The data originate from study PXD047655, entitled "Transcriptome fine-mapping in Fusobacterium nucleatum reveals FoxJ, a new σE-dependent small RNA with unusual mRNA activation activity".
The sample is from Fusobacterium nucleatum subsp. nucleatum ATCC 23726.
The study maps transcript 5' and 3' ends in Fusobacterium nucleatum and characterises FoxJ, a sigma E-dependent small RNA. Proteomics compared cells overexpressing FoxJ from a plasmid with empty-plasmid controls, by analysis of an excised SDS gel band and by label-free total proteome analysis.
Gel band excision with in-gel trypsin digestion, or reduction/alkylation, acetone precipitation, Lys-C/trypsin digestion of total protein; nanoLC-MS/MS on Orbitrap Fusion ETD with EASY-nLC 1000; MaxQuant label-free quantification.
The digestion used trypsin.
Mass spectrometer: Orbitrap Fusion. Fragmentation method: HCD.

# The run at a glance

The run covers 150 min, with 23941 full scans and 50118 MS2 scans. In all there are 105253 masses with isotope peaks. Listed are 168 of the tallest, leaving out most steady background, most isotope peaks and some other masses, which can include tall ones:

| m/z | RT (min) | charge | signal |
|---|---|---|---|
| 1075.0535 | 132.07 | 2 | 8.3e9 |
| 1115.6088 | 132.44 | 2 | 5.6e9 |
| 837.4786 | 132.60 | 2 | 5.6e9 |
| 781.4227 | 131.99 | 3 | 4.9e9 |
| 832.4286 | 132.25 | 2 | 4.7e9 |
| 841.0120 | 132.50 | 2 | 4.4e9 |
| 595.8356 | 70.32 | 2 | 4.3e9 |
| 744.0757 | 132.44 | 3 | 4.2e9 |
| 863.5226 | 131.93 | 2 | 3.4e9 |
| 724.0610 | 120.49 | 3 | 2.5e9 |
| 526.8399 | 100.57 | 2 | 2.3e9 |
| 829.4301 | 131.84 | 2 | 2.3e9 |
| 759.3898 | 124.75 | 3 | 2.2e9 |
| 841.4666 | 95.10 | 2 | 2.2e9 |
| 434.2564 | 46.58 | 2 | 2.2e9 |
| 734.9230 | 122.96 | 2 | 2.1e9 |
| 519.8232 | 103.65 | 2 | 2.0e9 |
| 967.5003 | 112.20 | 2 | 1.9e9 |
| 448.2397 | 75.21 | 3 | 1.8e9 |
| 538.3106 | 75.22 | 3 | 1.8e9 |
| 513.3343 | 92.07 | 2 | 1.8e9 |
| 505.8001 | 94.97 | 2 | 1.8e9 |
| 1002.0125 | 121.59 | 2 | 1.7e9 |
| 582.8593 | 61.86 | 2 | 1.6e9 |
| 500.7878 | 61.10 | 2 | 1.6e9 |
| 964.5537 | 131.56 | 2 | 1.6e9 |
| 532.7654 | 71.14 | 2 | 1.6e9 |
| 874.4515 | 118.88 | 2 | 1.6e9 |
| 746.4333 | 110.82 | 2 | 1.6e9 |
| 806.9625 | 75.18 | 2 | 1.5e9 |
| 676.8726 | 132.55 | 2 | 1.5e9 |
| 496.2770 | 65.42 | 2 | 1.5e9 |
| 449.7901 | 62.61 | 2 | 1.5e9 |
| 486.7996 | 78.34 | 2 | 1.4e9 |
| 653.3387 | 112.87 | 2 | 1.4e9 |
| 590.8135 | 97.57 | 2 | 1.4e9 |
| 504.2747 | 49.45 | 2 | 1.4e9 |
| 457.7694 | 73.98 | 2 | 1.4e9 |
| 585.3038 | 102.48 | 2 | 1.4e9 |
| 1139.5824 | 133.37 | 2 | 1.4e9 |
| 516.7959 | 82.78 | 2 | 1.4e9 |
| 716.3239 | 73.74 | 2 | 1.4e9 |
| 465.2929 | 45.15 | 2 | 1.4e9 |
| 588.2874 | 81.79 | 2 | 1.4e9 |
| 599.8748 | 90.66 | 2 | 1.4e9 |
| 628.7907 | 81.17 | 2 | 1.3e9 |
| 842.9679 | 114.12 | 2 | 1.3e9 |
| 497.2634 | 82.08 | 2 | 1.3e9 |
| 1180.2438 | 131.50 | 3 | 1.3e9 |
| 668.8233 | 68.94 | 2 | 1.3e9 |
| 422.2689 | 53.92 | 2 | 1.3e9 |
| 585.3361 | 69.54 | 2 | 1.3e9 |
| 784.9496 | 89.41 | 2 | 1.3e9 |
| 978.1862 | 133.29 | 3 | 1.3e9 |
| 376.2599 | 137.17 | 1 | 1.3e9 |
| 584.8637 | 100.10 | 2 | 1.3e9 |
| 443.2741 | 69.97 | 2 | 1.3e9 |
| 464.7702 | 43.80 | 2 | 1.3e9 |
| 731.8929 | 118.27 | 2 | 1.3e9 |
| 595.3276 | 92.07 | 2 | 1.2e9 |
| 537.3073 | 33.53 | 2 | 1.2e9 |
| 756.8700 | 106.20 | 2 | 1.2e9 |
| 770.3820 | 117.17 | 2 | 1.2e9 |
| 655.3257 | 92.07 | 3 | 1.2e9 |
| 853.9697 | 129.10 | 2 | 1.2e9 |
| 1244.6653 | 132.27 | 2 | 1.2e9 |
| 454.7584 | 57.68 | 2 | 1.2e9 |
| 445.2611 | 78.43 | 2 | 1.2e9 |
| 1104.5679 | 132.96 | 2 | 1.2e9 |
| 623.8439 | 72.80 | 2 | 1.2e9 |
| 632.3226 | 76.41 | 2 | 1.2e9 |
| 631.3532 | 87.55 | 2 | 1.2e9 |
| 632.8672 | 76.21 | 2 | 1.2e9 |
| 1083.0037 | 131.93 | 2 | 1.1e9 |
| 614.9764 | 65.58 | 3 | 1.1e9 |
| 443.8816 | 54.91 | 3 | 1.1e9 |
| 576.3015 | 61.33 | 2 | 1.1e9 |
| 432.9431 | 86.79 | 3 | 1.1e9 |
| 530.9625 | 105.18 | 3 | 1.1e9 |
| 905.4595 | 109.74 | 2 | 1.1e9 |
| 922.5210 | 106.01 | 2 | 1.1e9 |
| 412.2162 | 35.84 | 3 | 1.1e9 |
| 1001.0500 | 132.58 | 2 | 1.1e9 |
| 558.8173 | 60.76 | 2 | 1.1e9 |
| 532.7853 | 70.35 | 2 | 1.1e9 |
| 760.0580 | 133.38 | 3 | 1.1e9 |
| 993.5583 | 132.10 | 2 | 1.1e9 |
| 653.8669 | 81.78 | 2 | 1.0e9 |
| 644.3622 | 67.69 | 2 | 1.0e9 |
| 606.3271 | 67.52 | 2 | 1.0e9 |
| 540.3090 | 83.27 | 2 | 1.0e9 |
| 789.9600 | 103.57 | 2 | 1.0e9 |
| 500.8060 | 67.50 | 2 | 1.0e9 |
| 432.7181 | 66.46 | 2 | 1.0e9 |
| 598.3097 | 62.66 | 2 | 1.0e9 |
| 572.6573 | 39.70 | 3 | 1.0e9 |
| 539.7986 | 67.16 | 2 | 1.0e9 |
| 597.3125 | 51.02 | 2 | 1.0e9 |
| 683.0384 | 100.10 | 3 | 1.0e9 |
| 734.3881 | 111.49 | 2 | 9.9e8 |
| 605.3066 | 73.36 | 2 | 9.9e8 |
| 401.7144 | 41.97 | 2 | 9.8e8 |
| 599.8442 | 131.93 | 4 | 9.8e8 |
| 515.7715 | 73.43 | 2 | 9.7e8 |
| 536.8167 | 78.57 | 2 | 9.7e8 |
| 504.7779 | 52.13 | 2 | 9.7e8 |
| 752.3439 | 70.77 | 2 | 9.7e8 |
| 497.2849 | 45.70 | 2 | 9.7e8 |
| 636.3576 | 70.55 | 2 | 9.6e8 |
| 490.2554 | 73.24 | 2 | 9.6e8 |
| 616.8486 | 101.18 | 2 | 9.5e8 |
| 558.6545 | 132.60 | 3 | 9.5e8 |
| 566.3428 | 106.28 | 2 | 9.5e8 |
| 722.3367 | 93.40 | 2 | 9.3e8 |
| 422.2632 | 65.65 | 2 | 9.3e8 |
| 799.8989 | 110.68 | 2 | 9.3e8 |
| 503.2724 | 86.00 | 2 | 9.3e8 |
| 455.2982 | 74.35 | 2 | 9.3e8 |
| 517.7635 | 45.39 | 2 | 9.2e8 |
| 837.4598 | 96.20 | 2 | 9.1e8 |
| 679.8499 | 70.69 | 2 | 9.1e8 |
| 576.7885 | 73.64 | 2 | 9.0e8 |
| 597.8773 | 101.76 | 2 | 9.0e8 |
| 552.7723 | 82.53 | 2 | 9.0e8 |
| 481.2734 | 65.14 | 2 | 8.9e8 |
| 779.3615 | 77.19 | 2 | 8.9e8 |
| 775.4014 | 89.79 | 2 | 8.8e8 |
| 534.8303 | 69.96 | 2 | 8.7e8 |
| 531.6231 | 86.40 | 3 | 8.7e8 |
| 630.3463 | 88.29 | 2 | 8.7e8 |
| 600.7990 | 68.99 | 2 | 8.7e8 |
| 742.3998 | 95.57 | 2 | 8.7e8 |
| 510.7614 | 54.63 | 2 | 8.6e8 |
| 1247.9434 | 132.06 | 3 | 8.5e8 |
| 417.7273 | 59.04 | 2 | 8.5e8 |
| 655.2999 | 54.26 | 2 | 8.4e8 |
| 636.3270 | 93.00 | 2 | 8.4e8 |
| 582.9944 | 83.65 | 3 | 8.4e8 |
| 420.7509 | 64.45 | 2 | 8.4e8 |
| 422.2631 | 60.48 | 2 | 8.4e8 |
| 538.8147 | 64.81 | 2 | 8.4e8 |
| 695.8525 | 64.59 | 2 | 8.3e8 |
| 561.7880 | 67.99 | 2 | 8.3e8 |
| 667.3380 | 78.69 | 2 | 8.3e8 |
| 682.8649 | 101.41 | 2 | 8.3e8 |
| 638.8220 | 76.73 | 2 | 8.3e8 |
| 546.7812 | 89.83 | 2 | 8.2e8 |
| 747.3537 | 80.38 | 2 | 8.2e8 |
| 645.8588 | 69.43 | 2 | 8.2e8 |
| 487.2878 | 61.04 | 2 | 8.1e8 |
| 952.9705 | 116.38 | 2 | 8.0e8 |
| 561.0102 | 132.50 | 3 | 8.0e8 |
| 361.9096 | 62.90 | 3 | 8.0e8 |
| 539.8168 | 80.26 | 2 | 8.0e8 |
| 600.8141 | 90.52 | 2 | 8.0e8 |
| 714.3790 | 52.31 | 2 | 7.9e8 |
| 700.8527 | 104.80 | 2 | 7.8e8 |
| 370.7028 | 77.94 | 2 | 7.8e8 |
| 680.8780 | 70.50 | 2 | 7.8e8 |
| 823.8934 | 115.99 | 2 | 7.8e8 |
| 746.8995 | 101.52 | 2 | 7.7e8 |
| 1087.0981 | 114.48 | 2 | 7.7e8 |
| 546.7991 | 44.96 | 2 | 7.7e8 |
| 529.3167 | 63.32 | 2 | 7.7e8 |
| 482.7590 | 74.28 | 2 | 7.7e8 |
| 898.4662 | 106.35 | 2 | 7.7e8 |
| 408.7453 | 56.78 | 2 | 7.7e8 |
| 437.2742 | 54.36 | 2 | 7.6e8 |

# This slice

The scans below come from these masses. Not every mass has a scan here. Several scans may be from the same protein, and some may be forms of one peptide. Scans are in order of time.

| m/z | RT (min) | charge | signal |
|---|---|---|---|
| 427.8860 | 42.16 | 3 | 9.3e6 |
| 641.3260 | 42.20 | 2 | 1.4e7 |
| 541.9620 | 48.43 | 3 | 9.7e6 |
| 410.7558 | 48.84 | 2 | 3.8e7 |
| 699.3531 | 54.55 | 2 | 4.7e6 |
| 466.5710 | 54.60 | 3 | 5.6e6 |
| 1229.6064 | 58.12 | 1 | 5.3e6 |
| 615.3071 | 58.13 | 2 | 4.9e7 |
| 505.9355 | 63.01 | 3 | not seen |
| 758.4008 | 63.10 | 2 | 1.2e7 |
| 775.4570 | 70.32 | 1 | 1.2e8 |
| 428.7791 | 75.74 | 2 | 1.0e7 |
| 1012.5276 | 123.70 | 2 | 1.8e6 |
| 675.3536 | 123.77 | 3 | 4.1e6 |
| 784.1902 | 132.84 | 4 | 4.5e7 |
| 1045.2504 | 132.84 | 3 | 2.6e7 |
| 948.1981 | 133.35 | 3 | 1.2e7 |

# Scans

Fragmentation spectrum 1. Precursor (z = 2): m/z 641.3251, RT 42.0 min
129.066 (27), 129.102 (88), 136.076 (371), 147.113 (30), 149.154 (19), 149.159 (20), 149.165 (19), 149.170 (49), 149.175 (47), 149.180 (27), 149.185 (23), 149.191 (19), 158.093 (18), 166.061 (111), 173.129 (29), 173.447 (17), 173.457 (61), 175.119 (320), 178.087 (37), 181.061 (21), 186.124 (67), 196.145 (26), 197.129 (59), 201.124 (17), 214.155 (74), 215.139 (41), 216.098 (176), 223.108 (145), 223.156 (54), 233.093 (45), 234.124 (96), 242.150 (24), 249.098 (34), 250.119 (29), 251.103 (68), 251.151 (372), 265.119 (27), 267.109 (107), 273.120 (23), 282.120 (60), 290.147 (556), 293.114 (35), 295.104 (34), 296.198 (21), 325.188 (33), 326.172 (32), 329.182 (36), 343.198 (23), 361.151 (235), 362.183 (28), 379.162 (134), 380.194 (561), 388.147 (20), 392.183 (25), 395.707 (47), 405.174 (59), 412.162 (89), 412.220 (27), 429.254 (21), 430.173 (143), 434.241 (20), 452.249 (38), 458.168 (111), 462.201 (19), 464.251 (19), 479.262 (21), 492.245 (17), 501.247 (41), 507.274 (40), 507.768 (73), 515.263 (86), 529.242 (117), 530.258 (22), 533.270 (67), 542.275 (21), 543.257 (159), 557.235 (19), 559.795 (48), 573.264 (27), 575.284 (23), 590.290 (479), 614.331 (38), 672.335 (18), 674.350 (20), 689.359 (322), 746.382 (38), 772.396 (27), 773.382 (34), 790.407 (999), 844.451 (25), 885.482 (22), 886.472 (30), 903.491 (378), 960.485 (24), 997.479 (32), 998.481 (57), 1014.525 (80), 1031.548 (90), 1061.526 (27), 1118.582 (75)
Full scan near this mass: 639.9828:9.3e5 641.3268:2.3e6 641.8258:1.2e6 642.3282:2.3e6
Putative IDs:
- YSQITVGKDDR (99%)
Protein: Bacterial sugar transferase (wcfS, D5RFH4)
Annotated peaks:
- 175.12: y1 +R
- 290.15: y2 +D
- 405.17: y3 +D
- 533.27: y4 +K
- 590.29: y5 +G
- 689.36: y6 +V
- 790.41: y7 +T
- 395.71: y7++
- 903.49: y8 +I
- 452.25: y8++
- 1031.55: y9 +Q
- 1118.58: y10 +S
- 559.80: y10++
- 251.10: b2 +YS
- 379.16: b3 +Q
- 492.25: b4 +I
- 158.09: y1-NH3
- 273.12: y2-NH3
- 388.15: y3-NH3
- 515.26: y4-H2O
- 573.26: y5-NH3
- 672.34: y6-NH3
- 772.40: y7-H2O
- 773.38: y7-NH3
- 885.48: y8-H2O
- 886.47: y8-NH3
- 1014.53: y9-NH3
- 507.27: y9-H2O++
- 507.77: y9-NH3++
- 233.09: b2-H2O
- 361.15: b3-H2O
- 575.28: b5-H2O
- 674.35: b6-H2O
- 223.11: a2
- 464.25: a4
- 173.13: int(TV-CO)
- 186.12: int(GK)
- 197.13: int(IT-H2O)
- 201.12: int(TV)
- 214.16: int(QI-CO)
- 215.14: int(IT)
- 216.10: int(SQ)
- 242.15: int(QI)
- 325.19: int(QIT-H2O)
- 329.18: int(SQI)
- 343.20: int(QIT)
- 136.08: imm. Y

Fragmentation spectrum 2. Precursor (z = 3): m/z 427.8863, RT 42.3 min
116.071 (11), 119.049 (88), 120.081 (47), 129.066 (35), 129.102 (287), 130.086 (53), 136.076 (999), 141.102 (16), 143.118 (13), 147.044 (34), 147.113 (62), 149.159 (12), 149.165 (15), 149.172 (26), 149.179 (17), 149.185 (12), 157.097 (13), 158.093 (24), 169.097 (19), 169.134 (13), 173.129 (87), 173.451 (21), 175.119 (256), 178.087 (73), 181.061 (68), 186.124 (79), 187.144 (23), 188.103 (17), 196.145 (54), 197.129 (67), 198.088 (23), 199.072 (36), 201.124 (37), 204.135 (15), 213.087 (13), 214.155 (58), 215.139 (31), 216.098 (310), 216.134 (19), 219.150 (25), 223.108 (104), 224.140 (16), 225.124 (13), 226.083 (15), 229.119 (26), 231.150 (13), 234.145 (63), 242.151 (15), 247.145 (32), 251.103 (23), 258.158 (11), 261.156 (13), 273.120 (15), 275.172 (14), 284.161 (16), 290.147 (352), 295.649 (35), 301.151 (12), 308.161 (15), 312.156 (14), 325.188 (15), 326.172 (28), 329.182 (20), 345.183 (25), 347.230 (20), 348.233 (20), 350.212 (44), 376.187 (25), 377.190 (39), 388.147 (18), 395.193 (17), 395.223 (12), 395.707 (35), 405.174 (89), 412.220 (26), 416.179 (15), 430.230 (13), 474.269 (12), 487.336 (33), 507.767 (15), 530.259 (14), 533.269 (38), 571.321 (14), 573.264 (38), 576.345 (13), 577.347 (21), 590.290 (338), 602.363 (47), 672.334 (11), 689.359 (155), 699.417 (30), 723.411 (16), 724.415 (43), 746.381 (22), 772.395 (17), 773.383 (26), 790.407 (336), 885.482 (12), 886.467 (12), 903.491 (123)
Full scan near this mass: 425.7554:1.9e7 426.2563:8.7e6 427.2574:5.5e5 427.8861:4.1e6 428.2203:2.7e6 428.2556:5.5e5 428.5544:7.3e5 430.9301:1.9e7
Same neutral mass as scan 1, in a different charge state and at about the same time. Recurring here: that scan's y2, y3, y4, y5, y6, y7, y7++ and y8.
Putative IDs:
- YSQITVGKDDR (99%)
Protein: Bacterial sugar transferase (wcfS, D5RFH4)
Annotated peaks:
- 175.12: y1 +R
- 290.15: y2 +D
- 405.17: y3 +D
- 533.27: y4 +K
- 590.29: y5 +G
- 295.65: y5++
- 689.36: y6 +V
- 345.18: y6++
- 790.41: y7 +T
- 395.71: y7++
- 903.49: y8 +I
- 251.10: b2 +YS
- 158.09: y1-NH3
- 273.12: y2-NH3
- 388.15: y3-NH3
- 573.26: y5-NH3
- 672.33: y6-NH3
- 772.40: y7-H2O
- 773.38: y7-NH3
- 885.48: y8-H2O
- 886.47: y8-NH3
- 507.77: y9-NH3++
- 223.11: a2
- 129.10: int(VG-CO)
- 157.10: int(VG)
- 173.13: int(TV-CO)
- 186.12: int(GK)
- 187.14: int(IT-CO)
- 188.10: int(SQ-CO)
- 197.13: int(IT-H2O)
- 198.09: int(SQ-H2O)
- 201.12: int(TV)
- 214.16: int(QI-CO)
- 215.14: int(IT)
- 216.10: int(SQ)
- 242.15: int(QI)
- 301.15: int(GKD)
- 329.18: int(SQI)
- 416.18: int(GKDD)
- 430.23: int(SQIT)
- 136.08: imm. Y

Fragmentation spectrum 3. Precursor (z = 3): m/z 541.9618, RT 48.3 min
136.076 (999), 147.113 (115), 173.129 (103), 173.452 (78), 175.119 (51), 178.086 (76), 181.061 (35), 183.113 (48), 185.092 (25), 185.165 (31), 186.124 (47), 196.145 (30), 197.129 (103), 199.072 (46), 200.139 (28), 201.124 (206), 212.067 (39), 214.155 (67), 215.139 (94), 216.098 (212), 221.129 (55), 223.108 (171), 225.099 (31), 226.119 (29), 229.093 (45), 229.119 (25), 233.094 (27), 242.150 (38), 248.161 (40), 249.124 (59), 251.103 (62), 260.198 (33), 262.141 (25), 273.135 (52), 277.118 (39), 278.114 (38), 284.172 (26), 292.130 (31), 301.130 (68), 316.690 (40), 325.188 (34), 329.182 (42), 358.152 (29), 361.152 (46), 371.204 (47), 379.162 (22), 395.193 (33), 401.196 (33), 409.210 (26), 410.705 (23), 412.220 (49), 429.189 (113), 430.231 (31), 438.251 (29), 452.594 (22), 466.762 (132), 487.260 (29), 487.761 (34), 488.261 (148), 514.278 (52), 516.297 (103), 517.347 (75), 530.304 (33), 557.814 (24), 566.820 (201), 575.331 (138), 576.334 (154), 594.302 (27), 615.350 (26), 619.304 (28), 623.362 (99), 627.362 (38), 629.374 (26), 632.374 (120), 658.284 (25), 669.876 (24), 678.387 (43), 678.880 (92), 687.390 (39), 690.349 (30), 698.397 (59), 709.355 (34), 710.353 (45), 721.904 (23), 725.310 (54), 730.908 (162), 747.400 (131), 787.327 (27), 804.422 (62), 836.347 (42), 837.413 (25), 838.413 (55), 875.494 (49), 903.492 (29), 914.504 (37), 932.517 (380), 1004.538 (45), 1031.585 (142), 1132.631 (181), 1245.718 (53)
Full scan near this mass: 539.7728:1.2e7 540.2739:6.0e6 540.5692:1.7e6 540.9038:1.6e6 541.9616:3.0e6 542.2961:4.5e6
Against scan 2, the neutral mass is about 342.23 Da heavier. Shared peaks include that scan's b2. Shifted by that mass: scan 2's y1 to 517.35 (y4 here), y2 to 632.37 (y5 here), y3 to 747.40 (y6 here), y4 to 875.49 (y7 here), y5 to 932.52 (y8 here).
Putative IDs:
- YSQITVGKDDRITK (99%)
Protein: Bacterial sugar transferase (wcfS, D5RFH4)
Annotated peaks:
- 147.11: y1 +K
- 248.16: y2 +T
- 517.35: y4 +RI
- 632.37: y5 +D
- 316.69: y5++
- 747.40: y6 +D
- 875.49: y7 +K
- 438.25: y7++
- 932.52: y8 +G
- 466.76: y8++
- 1031.59: y9 +V
- 516.30: y9++
- 1132.63: y10 +T
- 566.82: y10++
- 1245.72: y11 +I
- 623.36: y11++
- 687.39: y12++ +Q
- 730.91: y13++ +S
- 251.10: b2 +YS
- 379.16: b3 +Q
- 615.35: y5-NH3
- 914.50: y8-H2O
- 557.81: y10-H2O++
- 678.39: y12-H2O++
- 678.88: y12-NH3++
- 721.90: y13-H2O++
- 233.09: b2-H2O
- 361.15: b3-H2O
- 223.11: a2
- 173.13: int(TV-CO)
- 183.11: int(TV-H2O)
- 186.12: int(GK)
- 197.13: int(IT-H2O)
- 201.12: int(TV)
- 214.16: int(QI-CO)
- 215.14: int(IT)
- 216.10: int(SQ)
- 242.15: int(QI)
- 329.18: int(SQI)
- 430.23: int(SQIT)
- 136.08: imm. Y

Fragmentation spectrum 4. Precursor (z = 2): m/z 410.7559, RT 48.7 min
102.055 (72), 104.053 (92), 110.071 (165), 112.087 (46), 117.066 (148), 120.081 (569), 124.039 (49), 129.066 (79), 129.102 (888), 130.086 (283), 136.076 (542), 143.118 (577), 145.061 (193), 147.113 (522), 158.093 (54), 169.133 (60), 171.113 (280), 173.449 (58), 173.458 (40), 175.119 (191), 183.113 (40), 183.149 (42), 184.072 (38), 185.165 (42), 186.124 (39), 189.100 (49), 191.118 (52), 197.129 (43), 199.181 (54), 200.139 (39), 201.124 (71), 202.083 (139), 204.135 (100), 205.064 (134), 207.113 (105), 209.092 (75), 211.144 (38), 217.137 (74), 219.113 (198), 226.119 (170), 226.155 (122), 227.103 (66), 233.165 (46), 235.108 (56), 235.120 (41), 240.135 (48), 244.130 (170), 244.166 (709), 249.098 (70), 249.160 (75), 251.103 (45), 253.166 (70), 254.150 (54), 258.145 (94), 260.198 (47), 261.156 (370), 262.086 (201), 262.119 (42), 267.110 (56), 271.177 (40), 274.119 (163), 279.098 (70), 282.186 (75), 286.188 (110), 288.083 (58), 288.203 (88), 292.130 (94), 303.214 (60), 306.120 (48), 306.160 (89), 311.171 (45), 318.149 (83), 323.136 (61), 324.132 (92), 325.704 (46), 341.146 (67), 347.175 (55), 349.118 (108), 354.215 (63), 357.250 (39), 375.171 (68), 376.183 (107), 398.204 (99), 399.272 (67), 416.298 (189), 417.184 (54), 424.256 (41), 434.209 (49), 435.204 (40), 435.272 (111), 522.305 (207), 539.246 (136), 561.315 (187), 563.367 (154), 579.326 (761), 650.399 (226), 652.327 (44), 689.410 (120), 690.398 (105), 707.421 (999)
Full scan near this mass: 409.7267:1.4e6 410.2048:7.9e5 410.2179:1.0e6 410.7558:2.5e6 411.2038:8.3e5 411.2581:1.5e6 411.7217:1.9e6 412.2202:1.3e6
Putative IDs:
- IGSFLRK (99%)
Protein: Bacterial sugar transferase (wcfS, D5RFH4)
Annotated peaks:
- 147.11: y1 +K
- 303.21: y2 +R
- 416.30: y3 +L
- 563.37: y4 +F
- 282.19: y4++
- 650.40: y5 +S
- 325.70: y5++
- 707.42: y6 +G
- 354.22: y6++
- 171.11: b2 +IG
- 258.15: b3 +S
- 129.10: y1-H2O
- 130.09: y1-NH3
- 286.19: y2-NH3
- 399.27: y3-NH3
- 689.41: y6-H2O
- 690.40: y6-NH3
- 240.14: b3-H2O
- 143.12: a2
- 274.12: int(GSF-H2O)
- 292.13: int(GSF)
- 112.09: imm. R-NH3
- 120.08: imm. F

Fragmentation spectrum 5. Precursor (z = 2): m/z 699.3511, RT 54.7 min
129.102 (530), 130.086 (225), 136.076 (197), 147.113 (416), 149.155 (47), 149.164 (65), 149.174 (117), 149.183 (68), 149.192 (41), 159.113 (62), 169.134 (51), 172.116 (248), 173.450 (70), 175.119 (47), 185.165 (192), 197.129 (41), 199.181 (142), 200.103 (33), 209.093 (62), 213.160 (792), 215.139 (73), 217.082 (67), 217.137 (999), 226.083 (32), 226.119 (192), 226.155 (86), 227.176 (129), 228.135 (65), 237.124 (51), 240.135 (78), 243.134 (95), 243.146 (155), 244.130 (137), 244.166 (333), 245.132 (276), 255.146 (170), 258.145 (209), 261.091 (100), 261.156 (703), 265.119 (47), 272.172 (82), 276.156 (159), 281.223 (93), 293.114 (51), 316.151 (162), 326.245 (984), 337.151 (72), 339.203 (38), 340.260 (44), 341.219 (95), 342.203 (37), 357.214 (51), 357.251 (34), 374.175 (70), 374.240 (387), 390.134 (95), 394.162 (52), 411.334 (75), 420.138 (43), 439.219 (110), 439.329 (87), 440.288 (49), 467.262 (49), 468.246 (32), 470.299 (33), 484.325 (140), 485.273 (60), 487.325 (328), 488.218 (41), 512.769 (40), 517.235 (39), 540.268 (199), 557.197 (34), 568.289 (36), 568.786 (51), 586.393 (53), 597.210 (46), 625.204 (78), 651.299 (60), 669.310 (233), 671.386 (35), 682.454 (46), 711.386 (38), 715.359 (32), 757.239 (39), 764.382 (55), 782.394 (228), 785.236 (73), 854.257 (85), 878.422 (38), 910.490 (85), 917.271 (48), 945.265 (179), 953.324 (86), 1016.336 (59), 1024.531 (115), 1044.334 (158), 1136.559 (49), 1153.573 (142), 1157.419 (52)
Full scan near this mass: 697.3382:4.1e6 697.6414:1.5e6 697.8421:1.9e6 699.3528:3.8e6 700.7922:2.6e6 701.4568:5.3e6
Putative IDs:
- MLENKIETYEK (99%)
Protein: Helix-turn-helix domain-containing protein (HMPREF0397_1932, D5RFE7)
Annotated peaks:
- 147.11: y1 +K
- 276.16: y2 +E
- 439.22: y3 +Y
- 540.27: y4 +T
- 669.31: y5 +E
- 782.39: y6 +I
- 910.49: y7 +K
- 1024.53: y8 +N
- 512.77: y8++
- 1153.57: y9 +E
- 245.13: b2 +ML
- 374.18: b3 +E
- 488.22: b4 +N
- 129.10: y1-H2O
- 130.09: y1-NH3
- 258.15: y2-H2O
- 651.30: y5-H2O
- 764.38: y6-H2O
- 1136.56: y9-NH3
- 568.29: y9-H2O++
- 711.39: b6-H2O
- 217.14: a2
- 394.16: int(ETY)
- 485.27: int(LENK)
- 136.08: imm. Y
- 568.79: y9-H2O++ isotope

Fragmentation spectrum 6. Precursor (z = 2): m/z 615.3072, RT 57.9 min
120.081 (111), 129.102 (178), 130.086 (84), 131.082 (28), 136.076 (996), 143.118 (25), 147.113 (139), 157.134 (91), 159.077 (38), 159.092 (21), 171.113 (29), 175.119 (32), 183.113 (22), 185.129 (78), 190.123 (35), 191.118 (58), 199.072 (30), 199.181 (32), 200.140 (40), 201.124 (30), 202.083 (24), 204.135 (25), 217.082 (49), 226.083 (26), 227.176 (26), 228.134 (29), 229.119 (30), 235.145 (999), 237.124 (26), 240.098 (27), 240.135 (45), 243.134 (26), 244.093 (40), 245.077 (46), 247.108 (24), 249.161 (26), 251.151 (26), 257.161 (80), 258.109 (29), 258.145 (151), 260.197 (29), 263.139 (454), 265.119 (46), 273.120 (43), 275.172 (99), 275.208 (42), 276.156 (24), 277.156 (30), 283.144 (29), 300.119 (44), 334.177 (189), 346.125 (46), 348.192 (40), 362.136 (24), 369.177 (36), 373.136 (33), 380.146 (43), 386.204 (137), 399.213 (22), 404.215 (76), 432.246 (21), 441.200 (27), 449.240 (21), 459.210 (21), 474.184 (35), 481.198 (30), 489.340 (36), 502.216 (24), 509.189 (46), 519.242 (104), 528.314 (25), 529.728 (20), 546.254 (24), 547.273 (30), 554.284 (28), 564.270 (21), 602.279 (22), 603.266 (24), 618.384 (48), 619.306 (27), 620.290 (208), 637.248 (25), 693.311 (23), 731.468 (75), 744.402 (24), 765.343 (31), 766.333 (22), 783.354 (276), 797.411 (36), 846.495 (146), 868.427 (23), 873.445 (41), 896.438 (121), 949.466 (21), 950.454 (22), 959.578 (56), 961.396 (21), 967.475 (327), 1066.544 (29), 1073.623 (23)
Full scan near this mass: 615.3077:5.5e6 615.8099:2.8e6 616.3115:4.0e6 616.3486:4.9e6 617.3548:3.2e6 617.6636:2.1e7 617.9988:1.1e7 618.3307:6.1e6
Putative IDs:
- YVALYTDEQK (99%)
Protein: Bacterial sugar transferase (wcfS, D5RFH4)
Annotated peaks:
- 147.11: y1 +K
- 275.17: y2 +Q
- 404.22: y3 +E
- 519.24: y4 +D
- 620.29: y5 +T
- 783.35: y6 +Y
- 896.44: y7 +L
- 967.48: y8 +A
- 1066.54: y9 +V
- 263.14: b2 +YV
- 334.18: b3 +A
- 129.10: y1-H2O
- 130.09: y1-NH3
- 257.16: y2-H2O
- 258.15: y2-NH3
- 386.20: y3-H2O
- 502.22: y4-NH3
- 602.28: y5-H2O
- 603.27: y5-NH3
- 765.34: y6-H2O
- 766.33: y6-NH3
- 949.47: y8-H2O
- 950.45: y8-NH3
- 235.15: a2
- 143.12: int(VA-CO)
- 157.13: int(AL-CO)
- 171.11: int(VA)
- 185.13: int(AL)
- 199.07: int(TD-H2O)
- 217.08: int(TD)
- 237.12: int(YT-CO)
- 240.10: int(EQ-H2O)
- 245.08: int(DE)
- 247.11: int(YT-H2O)
- 249.16: int(LY-CO)
- 258.11: int(EQ)
- 265.12: int(YT)
- 277.16: int(LY)
- 346.13: int(TDE)
- 348.19: int(ALY)
- 362.14: int(YTD-H2O)
- 373.14: int(DEQ)
- 380.15: int(YTD)
- 449.24: int(ALYT)
- 474.18: int(TDEQ)
- 509.19: int(YTDE)
- 136.08: imm. Y

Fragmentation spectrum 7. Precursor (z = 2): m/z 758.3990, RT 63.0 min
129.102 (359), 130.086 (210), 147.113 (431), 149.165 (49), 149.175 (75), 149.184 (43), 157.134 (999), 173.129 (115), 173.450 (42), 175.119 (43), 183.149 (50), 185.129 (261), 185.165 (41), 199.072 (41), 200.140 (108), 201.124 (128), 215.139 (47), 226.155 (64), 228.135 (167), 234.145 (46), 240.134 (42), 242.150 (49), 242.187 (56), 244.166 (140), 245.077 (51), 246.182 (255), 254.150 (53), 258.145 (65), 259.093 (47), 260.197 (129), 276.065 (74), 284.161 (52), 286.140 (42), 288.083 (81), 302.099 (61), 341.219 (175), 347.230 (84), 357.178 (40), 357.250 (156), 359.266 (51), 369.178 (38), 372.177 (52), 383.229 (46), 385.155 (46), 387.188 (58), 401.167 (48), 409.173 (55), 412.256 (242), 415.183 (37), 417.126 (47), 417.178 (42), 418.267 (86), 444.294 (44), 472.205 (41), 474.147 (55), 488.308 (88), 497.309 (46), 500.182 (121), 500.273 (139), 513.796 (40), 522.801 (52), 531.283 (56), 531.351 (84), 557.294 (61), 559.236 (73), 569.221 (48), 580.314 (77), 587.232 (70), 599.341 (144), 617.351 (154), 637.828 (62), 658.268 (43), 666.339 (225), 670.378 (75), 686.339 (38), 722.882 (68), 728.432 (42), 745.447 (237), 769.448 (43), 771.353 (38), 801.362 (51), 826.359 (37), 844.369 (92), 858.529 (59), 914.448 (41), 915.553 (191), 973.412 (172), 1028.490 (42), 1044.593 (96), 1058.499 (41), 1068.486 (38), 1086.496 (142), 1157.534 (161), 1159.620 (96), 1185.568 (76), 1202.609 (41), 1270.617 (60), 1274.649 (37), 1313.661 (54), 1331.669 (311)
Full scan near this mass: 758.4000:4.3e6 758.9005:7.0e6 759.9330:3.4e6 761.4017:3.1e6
Putative IDs:
- AIGDDEGIKEEIVK (99%)
Protein: Helix-turn-helix domain-containing protein (HMPREF0397_1932, D5RFE7)
Annotated peaks:
- 147.11: y1 +K
- 246.18: y2 +V
- 359.27: y3 +I
- 488.31: y4 +E
- 617.35: y5 +E
- 745.45: y6 +K
- 858.53: y7 +I
- 915.55: y8 +G
- 1044.59: y9 +E
- 522.80: y9++
- 1159.62: y10 +D
- 580.31: y10++
- 1274.65: y11 +D
- 637.83: y11++
- 1331.67: y12 +G
- 666.34: y12++
- 722.88: y13++ +I
- 185.13: b2 +AI
- 242.15: b3 +G
- 357.18: b4 +D
- 472.21: b5 +D
- 658.27: b7 +EG
- 771.35: b8 +I
- 1028.49: b10 +KE
- 1157.53: b11 +E
- 1270.62: b12 +I
- 129.10: y1-H2O
- 130.09: y1-NH3
- 599.34: y5-H2O
- 513.80: y9-H2O++
- 1313.66: y12-H2O
- 157.13: a2
- 240.13: int(KE-H2O)
- 242.19: int(IK)
- 245.08: int(DE)
- 258.15: int(KE)
- 259.09: int(EE)
- 286.14: int(IGD)
- 288.08: int(GDD)
- 302.10: int(DEG)
- 369.18: int(KEE-H2O)
- 372.18: int(EEI)
- 387.19: int(KEE)
- 401.17: int(IGDD)
- 415.18: int(DEGI)
- 417.13: int(GDDE)
- 500.27: int(IKEE)

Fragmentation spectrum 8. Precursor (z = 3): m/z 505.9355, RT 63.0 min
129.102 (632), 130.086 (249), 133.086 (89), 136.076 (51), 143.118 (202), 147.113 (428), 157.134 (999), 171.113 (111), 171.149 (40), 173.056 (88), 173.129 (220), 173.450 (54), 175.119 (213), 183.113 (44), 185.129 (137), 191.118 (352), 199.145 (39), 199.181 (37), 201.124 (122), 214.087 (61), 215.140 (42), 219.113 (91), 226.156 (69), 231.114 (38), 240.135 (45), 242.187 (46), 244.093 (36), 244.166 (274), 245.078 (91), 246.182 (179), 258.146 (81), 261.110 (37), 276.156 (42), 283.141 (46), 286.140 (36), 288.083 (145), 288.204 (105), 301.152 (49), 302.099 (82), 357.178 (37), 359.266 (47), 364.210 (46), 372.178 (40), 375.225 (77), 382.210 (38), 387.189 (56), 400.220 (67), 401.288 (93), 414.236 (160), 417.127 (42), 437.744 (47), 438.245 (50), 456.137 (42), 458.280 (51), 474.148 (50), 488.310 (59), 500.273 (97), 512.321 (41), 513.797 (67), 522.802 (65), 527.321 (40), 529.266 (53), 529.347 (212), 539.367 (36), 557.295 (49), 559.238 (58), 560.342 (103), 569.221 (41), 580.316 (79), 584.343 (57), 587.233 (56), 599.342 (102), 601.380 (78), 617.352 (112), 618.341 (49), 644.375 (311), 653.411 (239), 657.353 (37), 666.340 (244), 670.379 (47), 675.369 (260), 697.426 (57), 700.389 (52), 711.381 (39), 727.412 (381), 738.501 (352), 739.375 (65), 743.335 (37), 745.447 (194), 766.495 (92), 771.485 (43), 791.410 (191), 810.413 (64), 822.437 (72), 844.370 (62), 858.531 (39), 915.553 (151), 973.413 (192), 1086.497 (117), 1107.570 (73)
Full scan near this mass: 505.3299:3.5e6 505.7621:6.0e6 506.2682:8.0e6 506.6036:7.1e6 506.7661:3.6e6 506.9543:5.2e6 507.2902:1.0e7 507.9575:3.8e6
Same neutral mass as scan 7, in a different charge state and at about the same time. Shared peaks include scan 7's y4, y5, y6, y7, y8, y9++, y10++ and y12++.
Putative IDs:
- AIGDDEGIKEEIVK (99%)
Protein: Helix-turn-helix domain-containing protein (HMPREF0397_1932, D5RFE7)
Annotated peaks:
- 147.11: y1 +K
- 246.18: y2 +V
- 359.27: y3 +I
- 488.31: y4 +E
- 617.35: y5 +E
- 745.45: y6 +K
- 858.53: y7 +I
- 915.55: y8 +G
- 458.28: y8++
- 522.80: y9++ +E
- 580.32: y10++ +D
- 666.34: y12++ +GD
- 185.13: b2 +AI
- 357.18: b4 +GD
- 129.10: y1-H2O
- 130.09: y1-NH3
- 599.34: y5-H2O
- 513.80: y9-H2O++
- 157.13: a2
- 286.14: int(IGD)
- 288.08: int(GDD)
- 302.10: int(DEG)
- 372.18: int(EEI)
- 387.19: int(KEE)
- 417.13: int(GDDE)
- 500.27: int(IKEE)

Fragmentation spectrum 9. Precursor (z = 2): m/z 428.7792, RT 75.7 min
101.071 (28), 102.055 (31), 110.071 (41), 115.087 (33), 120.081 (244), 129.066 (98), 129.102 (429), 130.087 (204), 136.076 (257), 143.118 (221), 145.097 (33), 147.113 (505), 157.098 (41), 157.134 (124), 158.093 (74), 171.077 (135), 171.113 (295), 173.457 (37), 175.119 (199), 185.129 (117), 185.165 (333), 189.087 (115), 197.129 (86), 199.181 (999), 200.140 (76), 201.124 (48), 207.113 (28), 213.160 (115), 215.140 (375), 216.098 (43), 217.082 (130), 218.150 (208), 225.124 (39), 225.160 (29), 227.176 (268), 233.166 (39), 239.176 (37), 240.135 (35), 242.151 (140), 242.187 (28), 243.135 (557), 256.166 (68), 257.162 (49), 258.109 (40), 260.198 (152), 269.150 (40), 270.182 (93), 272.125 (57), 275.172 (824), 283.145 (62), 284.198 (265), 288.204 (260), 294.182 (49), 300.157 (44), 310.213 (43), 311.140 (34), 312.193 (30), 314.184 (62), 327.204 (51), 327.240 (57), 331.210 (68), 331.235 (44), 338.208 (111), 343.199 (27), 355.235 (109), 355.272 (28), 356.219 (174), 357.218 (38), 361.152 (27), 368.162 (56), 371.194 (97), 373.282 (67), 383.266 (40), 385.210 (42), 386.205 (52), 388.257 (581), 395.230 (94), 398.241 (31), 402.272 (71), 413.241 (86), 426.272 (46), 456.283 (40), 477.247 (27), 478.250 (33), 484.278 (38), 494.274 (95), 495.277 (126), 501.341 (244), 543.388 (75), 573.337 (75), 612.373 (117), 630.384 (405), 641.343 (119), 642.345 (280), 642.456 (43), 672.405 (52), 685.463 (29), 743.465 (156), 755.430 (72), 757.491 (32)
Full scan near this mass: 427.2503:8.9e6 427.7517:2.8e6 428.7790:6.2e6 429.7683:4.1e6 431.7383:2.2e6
Putative IDs:
- LLEIIGAK (98%)
Protein: Helix-turn-helix domain-containing protein (HMPREF0397_1932, D5RFE7)
Annotated peaks:
- 147.11: y1 +K
- 218.15: y2 +A
- 275.17: y3 +G
- 388.26: y4 +I
- 501.34: y5 +I
- 630.38: y6 +E
- 743.47: y7 +L
- 227.18: b2 +LL
- 356.22: b3 +E
- 129.10: y1-H2O
- 130.09: y1-NH3
- 200.14: y2-H2O
- 201.12: y2-NH3
- 257.16: y3-H2O
- 612.37: y6-H2O
- 338.21: b3-H2O
- 199.18: a2
- 242.15: int(IGA)
- 284.20: int(IIG)
- 355.24: int(IIGA)
- 413.24: int(EIIG)
- 102.06: imm. E

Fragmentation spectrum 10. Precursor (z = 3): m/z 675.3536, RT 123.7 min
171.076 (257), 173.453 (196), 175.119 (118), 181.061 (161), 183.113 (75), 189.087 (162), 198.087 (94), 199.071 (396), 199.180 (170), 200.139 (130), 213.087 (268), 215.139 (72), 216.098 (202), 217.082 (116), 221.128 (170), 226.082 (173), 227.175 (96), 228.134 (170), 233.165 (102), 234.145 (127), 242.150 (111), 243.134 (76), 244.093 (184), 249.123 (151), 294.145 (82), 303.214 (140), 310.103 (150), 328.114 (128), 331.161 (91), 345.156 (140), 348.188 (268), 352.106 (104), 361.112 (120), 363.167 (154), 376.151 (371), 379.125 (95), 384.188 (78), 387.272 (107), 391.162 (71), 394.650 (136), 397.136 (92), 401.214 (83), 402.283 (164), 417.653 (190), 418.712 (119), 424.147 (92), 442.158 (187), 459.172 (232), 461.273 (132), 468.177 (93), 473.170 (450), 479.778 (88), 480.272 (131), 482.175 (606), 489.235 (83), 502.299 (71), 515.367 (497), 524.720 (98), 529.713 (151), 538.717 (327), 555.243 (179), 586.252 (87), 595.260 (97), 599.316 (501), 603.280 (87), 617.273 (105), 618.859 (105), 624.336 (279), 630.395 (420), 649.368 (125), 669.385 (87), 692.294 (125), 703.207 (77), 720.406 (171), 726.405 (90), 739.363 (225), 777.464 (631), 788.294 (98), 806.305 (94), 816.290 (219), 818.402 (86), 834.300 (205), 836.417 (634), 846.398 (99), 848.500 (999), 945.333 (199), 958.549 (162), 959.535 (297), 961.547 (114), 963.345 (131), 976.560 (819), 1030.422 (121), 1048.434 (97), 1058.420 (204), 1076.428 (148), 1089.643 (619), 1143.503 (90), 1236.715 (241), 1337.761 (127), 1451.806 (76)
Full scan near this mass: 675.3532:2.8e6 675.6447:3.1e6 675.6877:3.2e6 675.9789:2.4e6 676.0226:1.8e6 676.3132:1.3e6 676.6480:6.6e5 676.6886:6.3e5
Putative IDs:
- ESENLNTFLQAFDIVRK (99%)
Protein: Helix-turn-helix domain-containing protein (HMPREF0397_1932, D5RFE7)
Annotated peaks:
- 303.21: y2 +RK
- 402.28: y3 +V
- 515.37: y4 +I
- 630.40: y5 +D
- 777.46: y6 +F
- 848.50: y7 +A
- 976.56: y8 +Q
- 1089.64: y9 +L
- 1236.72: y10 +F
- 618.86: y10++
- 1337.76: y11 +T
- 669.39: y11++
- 1451.81: y12 +N
- 726.41: y12++
- 217.08: b2 +ES
- 958.55: y8-H2O
- 959.54: y8-NH3
- 479.78: y8-H2O++
- 480.27: y8-NH3++
- 199.07: b2-H2O
- 328.11: b3-H2O
- 442.16: b4-H2O
- 555.24: b5-H2O
- 189.09: a2
- 345.16: int(NTF-H2O)
- 363.17: int(NTF)

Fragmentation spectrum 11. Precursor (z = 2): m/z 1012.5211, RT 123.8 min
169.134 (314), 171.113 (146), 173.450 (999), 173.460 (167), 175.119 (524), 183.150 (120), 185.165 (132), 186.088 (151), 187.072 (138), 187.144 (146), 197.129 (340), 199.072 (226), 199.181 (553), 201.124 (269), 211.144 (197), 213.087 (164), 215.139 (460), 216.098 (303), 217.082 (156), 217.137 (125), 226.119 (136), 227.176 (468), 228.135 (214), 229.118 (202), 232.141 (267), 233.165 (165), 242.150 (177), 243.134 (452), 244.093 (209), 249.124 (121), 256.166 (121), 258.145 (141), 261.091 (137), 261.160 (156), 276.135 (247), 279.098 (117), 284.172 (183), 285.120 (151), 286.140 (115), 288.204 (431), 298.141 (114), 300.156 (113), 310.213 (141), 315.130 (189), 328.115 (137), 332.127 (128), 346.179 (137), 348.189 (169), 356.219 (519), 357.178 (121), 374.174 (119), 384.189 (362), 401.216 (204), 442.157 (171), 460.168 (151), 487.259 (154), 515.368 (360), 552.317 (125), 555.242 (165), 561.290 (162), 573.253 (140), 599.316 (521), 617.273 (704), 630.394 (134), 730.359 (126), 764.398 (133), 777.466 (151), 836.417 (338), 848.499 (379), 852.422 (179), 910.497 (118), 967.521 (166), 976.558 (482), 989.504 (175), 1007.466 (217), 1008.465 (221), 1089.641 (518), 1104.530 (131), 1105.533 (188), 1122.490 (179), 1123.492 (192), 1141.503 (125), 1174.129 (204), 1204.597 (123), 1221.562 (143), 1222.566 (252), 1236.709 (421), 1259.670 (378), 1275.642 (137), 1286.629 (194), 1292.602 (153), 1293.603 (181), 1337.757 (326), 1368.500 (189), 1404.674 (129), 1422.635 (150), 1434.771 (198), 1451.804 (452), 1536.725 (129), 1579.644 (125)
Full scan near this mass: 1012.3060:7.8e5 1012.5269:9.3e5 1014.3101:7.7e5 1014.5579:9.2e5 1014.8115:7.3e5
The same neutral mass as scan 10, at another charge and at about the same time. Recurring here: that scan's y5, y6, y7, y8, y9, y10, y11 and y12.
Putative IDs:
- ESENLNTFLQAFDIVRK (90%)
Protein: Helix-turn-helix domain-containing protein (HMPREF0397_1932, D5RFE7)
Annotated peaks:
- 515.37: y4
- 630.39: y5 +D
- 777.47: y6 +F
- 848.50: y7 +A
- 976.56: y8 +Q
- 1089.64: y9 +L
- 1236.71: y10 +F
- 1337.76: y11 +T
- 1451.80: y12 +N
- 217.08: b2 +ES
- 460.17: b4 +EN
- 573.25: b5 +L
- 1434.77: y12-NH3
- 199.07: b2-H2O
- 328.12: b3-H2O
- 442.16: b4-H2O
- 555.24: b5-H2O

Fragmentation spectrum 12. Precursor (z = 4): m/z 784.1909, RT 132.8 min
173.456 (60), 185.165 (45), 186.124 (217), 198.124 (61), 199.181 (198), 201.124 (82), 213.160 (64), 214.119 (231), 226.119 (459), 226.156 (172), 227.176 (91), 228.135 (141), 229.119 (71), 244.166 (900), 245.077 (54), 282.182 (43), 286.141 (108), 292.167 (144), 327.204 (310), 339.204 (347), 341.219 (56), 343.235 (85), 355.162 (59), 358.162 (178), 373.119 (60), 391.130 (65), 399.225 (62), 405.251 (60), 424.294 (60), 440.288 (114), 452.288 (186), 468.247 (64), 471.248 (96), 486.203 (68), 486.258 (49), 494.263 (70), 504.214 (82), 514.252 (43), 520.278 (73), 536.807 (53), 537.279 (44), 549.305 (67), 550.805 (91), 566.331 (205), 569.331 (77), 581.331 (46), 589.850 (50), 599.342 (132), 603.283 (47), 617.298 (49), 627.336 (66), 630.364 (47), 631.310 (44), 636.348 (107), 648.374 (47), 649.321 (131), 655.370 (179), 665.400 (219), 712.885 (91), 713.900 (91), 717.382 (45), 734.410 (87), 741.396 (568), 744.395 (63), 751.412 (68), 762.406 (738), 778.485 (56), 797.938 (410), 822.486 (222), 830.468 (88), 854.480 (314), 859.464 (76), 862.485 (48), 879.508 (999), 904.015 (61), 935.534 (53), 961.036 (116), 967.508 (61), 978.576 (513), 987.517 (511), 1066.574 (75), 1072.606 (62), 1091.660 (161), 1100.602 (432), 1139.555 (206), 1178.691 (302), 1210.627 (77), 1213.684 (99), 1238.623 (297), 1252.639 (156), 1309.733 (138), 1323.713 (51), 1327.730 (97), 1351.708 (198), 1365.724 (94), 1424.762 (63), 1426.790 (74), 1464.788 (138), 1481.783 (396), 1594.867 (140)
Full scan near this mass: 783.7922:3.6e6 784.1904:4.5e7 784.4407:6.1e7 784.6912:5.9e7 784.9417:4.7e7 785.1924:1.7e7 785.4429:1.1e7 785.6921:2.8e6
Putative IDs:
- YKLDEIPQLINVLIGDMSLVGPRPEVPK (99%)
Protein: Bacterial sugar transferase (wcfS, D5RFH4)
Annotated peaks:
- 244.17: y2 +PK
- 343.24: y3 +V
- 569.33: y5 +PE
- 822.49: y7 +PR
- 879.51: y8 +G
- 978.58: y9 +V
- 1091.66: y10 +L
- 1178.69: y11 +S
- 589.85: y11++
- 1309.73: y12 +M
- 655.37: y12++
- 1424.76: y13 +D
- 712.89: y13++
- 1481.78: y14 +G
- 741.40: y14++
- 1594.87: y15 +I
- 797.94: y15++
- 854.48: y16++ +L
- 904.02: y17++ +V
- 961.04: y18++ +N
- 292.17: b2 +YK
- 405.25: b3 +L
- 520.28: b4 +D
- 649.32: b5 +E
- 762.41: b6 +I
- 859.46: b7 +P
- 987.52: b8 +Q
- 494.26: b8++
- 1100.60: b9 +L
- 550.81: b9++
- 1213.68: b10 +I
- 1327.73: b11 +N
- 1426.79: b12 +V
- 713.90: b12++
- 226.16: y2-H2O
- 862.49: y8-NH3
- 581.33: y11-NH3++
- 631.31: b5-H2O
- 744.40: b6-H2O
- 734.41: a6
- 1072.61: a9
- 185.17: int(VL-CO)
- 186.12: int(NV-CO)
- 198.12: int(PQ-CO)
- 199.18: int(LI-CO)
- 201.12: int(SL)
- 213.16: int(VL)
- 214.12: int(NV)
- 226.12: int(PQ)
- 227.18: int(LI)
- 228.14: int(IN)
- 229.12: int(LD)
- 245.08: int(DE)
- 286.14: int(IGD)
- 327.20: int(INV)
- 339.20: int(IPQ)
- 341.22: int(LIN)
- 358.16: int(LDE)
- 391.13: int(GDMS)
- 399.23: int(LIGD)
- 440.29: int(LINV)
- 452.29: int(IPQL)
- 468.25: int(EIPQ)
- 471.25: int(LDEI)
- 486.26: int(KLDE)
- 566.33: int(PQLIN)
- 665.40: int(PQLINV)

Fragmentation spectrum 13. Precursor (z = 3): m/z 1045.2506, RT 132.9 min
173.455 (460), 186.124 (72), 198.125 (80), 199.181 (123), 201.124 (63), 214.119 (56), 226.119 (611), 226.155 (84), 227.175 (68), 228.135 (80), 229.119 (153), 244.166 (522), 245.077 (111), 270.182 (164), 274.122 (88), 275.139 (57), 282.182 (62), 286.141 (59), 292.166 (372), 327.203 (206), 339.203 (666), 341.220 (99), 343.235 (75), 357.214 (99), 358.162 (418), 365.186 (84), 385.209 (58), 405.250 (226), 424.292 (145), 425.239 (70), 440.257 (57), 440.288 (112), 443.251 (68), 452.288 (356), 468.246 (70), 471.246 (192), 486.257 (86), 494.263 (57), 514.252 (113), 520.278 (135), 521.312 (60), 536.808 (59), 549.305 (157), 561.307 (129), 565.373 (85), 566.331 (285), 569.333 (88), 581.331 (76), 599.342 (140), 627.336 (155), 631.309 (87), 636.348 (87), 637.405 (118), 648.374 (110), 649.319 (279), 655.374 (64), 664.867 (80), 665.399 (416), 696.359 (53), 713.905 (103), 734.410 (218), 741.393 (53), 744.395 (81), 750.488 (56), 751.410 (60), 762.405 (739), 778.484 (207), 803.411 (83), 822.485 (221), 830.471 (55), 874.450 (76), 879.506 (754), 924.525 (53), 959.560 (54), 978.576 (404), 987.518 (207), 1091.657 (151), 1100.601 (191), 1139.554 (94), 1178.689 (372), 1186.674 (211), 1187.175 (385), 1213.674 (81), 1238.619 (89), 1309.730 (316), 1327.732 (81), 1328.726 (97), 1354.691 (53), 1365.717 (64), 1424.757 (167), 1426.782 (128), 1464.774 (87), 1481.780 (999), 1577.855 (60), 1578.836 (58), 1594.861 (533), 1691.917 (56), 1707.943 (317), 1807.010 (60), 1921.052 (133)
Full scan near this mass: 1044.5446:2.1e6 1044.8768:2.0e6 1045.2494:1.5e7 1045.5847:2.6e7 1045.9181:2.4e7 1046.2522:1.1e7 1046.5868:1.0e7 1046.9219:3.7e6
The same neutral mass as scan 12, in a different charge state and at about the same time. Recurring here: that scan's y10, y11, y12, y12++, y13, y14, y14++ and y15.
Putative IDs:
- YKLDEIPQLINVLIGDMSLVGPRPEVPK (99%)
Protein: Bacterial sugar transferase (wcfS, D5RFH4)
Annotated peaks:
- 244.17: y2 +PK
- 343.24: y3 +V
- 569.33: y5 +PE
- 822.49: y7 +PR
- 879.51: y8 +G
- 440.26: y8++
- 978.58: y9 +V
- 1091.66: y10 +L
- 1178.69: y11 +S
- 1309.73: y12 +M
- 655.37: y12++
- 1424.76: y13 +D
- 1481.78: y14 +G
- 741.39: y14++
- 1594.86: y15 +I
- 1707.94: y16 +L
- 1807.01: y17 +V
- 1921.05: y18 +N
- 1186.67: y22++
- 292.17: b2 +YK
- 405.25: b3 +L
- 520.28: b4 +D
- 649.32: b5 +E
- 762.41: b6 +I
- 987.52: b8 +PQ
- 494.26: b8++
- 1100.60: b9 +L
- 1213.67: b10 +I
- 1327.73: b11 +N
- 1426.78: b12 +V
- 713.91: b12++
- 226.16: y2-H2O
- 581.33: y11-NH3++
- 275.14: b2-NH3
- 631.31: b5-H2O
- 744.40: b6-H2O
- 734.41: a6
- 186.12: int(NV-CO)
- 198.13: int(PQ-CO)
- 201.12: int(SL)
- 214.12: int(NV)
- 226.12: int(PQ)
- 228.14: int(IN)
- 229.12: int(LD)
- 245.08: int(DE)
- 270.18: int(LVG)
- 286.14: int(IGD)
- 327.20: int(INV)
- 339.20: int(IPQ)
- 341.22: int(LIN)
- 357.21: int(KLD)
- 358.16: int(LDE)
- 440.29: int(LINV)
- 452.29: int(IPQL)
- 468.25: int(EIPQ)
- 486.26: int(KLDE)
- 566.33: int(PQLIN)
- 665.40: int(PQLINV)
- 1187.18: y22++ isotope
- 1328.73: b11 isotope
Further peaks fit a co-eluting peptide: LIDEVGAENIAYVC[+57.0215]LAVTVNLAGGQPVSMK/3 at m/z 1044.55, with b2 227.18, y3 365.19, b4 471.25, y5 561.31, b6 627.34, y8 803.41, y9 874.45

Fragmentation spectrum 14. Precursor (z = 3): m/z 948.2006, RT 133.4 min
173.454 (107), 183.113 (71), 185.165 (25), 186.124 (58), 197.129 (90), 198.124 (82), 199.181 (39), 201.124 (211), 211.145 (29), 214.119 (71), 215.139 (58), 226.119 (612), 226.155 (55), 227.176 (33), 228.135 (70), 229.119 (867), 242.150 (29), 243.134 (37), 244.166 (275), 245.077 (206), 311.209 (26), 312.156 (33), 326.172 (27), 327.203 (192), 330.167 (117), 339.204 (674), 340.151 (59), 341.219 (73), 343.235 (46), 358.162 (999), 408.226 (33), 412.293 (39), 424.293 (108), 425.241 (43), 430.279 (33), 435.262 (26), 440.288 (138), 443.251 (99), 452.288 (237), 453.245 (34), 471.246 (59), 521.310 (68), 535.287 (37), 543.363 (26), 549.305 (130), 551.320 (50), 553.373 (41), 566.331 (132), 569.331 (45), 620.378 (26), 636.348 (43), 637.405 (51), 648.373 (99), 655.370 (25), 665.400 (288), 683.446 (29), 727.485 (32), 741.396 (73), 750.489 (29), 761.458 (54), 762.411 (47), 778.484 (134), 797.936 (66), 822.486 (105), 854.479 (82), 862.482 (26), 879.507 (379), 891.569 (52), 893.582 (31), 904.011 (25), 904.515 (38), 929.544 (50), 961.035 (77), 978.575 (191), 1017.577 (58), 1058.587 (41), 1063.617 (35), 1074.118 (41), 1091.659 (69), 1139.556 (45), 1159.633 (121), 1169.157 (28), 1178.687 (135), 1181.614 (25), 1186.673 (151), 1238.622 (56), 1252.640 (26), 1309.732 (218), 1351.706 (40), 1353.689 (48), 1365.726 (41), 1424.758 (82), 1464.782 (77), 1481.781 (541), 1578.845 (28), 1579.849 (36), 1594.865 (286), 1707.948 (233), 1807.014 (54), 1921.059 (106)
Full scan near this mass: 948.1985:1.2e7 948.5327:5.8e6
Compared with scan 13, this peptide measures about 291.15 Da lighter. The peaks in common include that scan's y13, y14, y14++, y15, y16, y17, y18 and y22++. Moved by the same mass: that scan's b5 to 358.16 (b3 here), b6 to 471.25 (b4 here).
Putative IDs:
- LDEIPQLINVLIGDMSLVGPRPEVPK (99%)
Protein: Bacterial sugar transferase (wcfS, D5RFH4)
Annotated peaks:
- 244.17: y2 +PK
- 343.24: y3 +V
- 569.33: y5 +PE
- 822.49: y7 +PR
- 879.51: y8 +G
- 978.58: y9 +V
- 1091.66: y10 +L
- 1178.69: y11 +S
- 1309.73: y12 +M
- 655.37: y12++
- 1424.76: y13 +D
- 1481.78: y14 +G
- 741.40: y14++
- 1594.87: y15 +I
- 797.94: y15++
- 1707.95: y16 +L
- 854.48: y16++
- 1807.01: y17 +V
- 904.01: y17++
- 1921.06: y18 +N
- 961.04: y18++
- 1017.58: y19++ +I
- 1074.12: y20++ +L
- 1186.67: y22++ +PQ
- 229.12: b2 +LD
- 358.16: b3 +E
- 471.25: b4 +I
- 226.16: y2-H2O
- 551.32: y5-H2O
- 862.48: y8-NH3
- 340.15: b3-H2O
- 904.52: b8-H2O
- 201.12: a2
- 330.17: a3
- 443.25: a4
- 186.12: int(NV-CO)
- 197.13: int(VP)
- 198.12: int(PQ-CO)
- 199.18: int(LI-CO)
- 211.15: int(IP)
- 214.12: int(NV)
- 215.14: int(EI-CO)
- 226.12: int(PQ)
- 227.18: int(LI)
- 228.14: int(IN)
- 242.15: int(QL)
- 243.13: int(EI)
- 245.08: int(DE)
- 326.17: int(PEV)
- 327.20: int(INV)
- 339.20: int(IPQ)
- 341.22: int(LIN)
- 440.29: int(LINV)
- 452.29: int(IPQL)
- 566.33: int(PQLIN)
- 665.40: int(PQLINV)

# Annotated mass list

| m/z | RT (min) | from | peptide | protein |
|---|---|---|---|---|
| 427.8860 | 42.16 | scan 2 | YSQITVGKDDR | wcfS |
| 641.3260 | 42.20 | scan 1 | YSQITVGKDDR | wcfS |
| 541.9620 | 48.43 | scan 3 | YSQITVGKDDRITK | wcfS |
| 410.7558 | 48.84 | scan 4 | IGSFLRK | wcfS |
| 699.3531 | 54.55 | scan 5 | MLENKIETYEK | Helix-turn-helix domain-containing protein (D5RFE7) |
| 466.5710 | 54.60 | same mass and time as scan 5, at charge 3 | MLENKIETYEK | Helix-turn-helix domain-containing protein (D5RFE7) |
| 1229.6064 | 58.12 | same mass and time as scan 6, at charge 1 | YVALYTDEQK | wcfS |
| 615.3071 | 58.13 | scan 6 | YVALYTDEQK | wcfS |
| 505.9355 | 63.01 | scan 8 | AIGDDEGIKEEIVK | Helix-turn-helix domain-containing protein (D5RFE7) |
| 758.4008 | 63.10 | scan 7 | AIGDDEGIKEEIVK | Helix-turn-helix domain-containing protein (D5RFE7) |
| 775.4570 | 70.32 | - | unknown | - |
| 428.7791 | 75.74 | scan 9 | LLEIIGAK | Helix-turn-helix domain-containing protein (D5RFE7) |
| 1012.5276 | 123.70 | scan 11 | ESENLNTFLQAFDIVRK | Helix-turn-helix domain-containing protein (D5RFE7) |
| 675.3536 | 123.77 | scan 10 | ESENLNTFLQAFDIVRK | Helix-turn-helix domain-containing protein (D5RFE7) |
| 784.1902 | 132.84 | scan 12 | YKLDEIPQLINVLIGDMSLVGPRPEVPK | wcfS |
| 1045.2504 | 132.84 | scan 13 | YKLDEIPQLINVLIGDMSLVGPRPEVPK | wcfS |
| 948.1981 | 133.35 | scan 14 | LDEIPQLINVLIGDMSLVGPRPEVPK | wcfS |

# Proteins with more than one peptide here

- Scans 1, 2, 3, 4, 6, 12, 13 and 14: 6 peptides of Bacterial sugar transferase (wcfS, D5RFH4). These scans cover residues 66-124 of its 195 residues.
- Scans 5, 7, 8, 9, 10 and 11: 4 peptides of Helix-turn-helix domain-containing protein (HMPREF0397_1932, D5RFE7). These scans cover residues 268-278, 327-334, 368-381 and 405-421 of its 468 residues.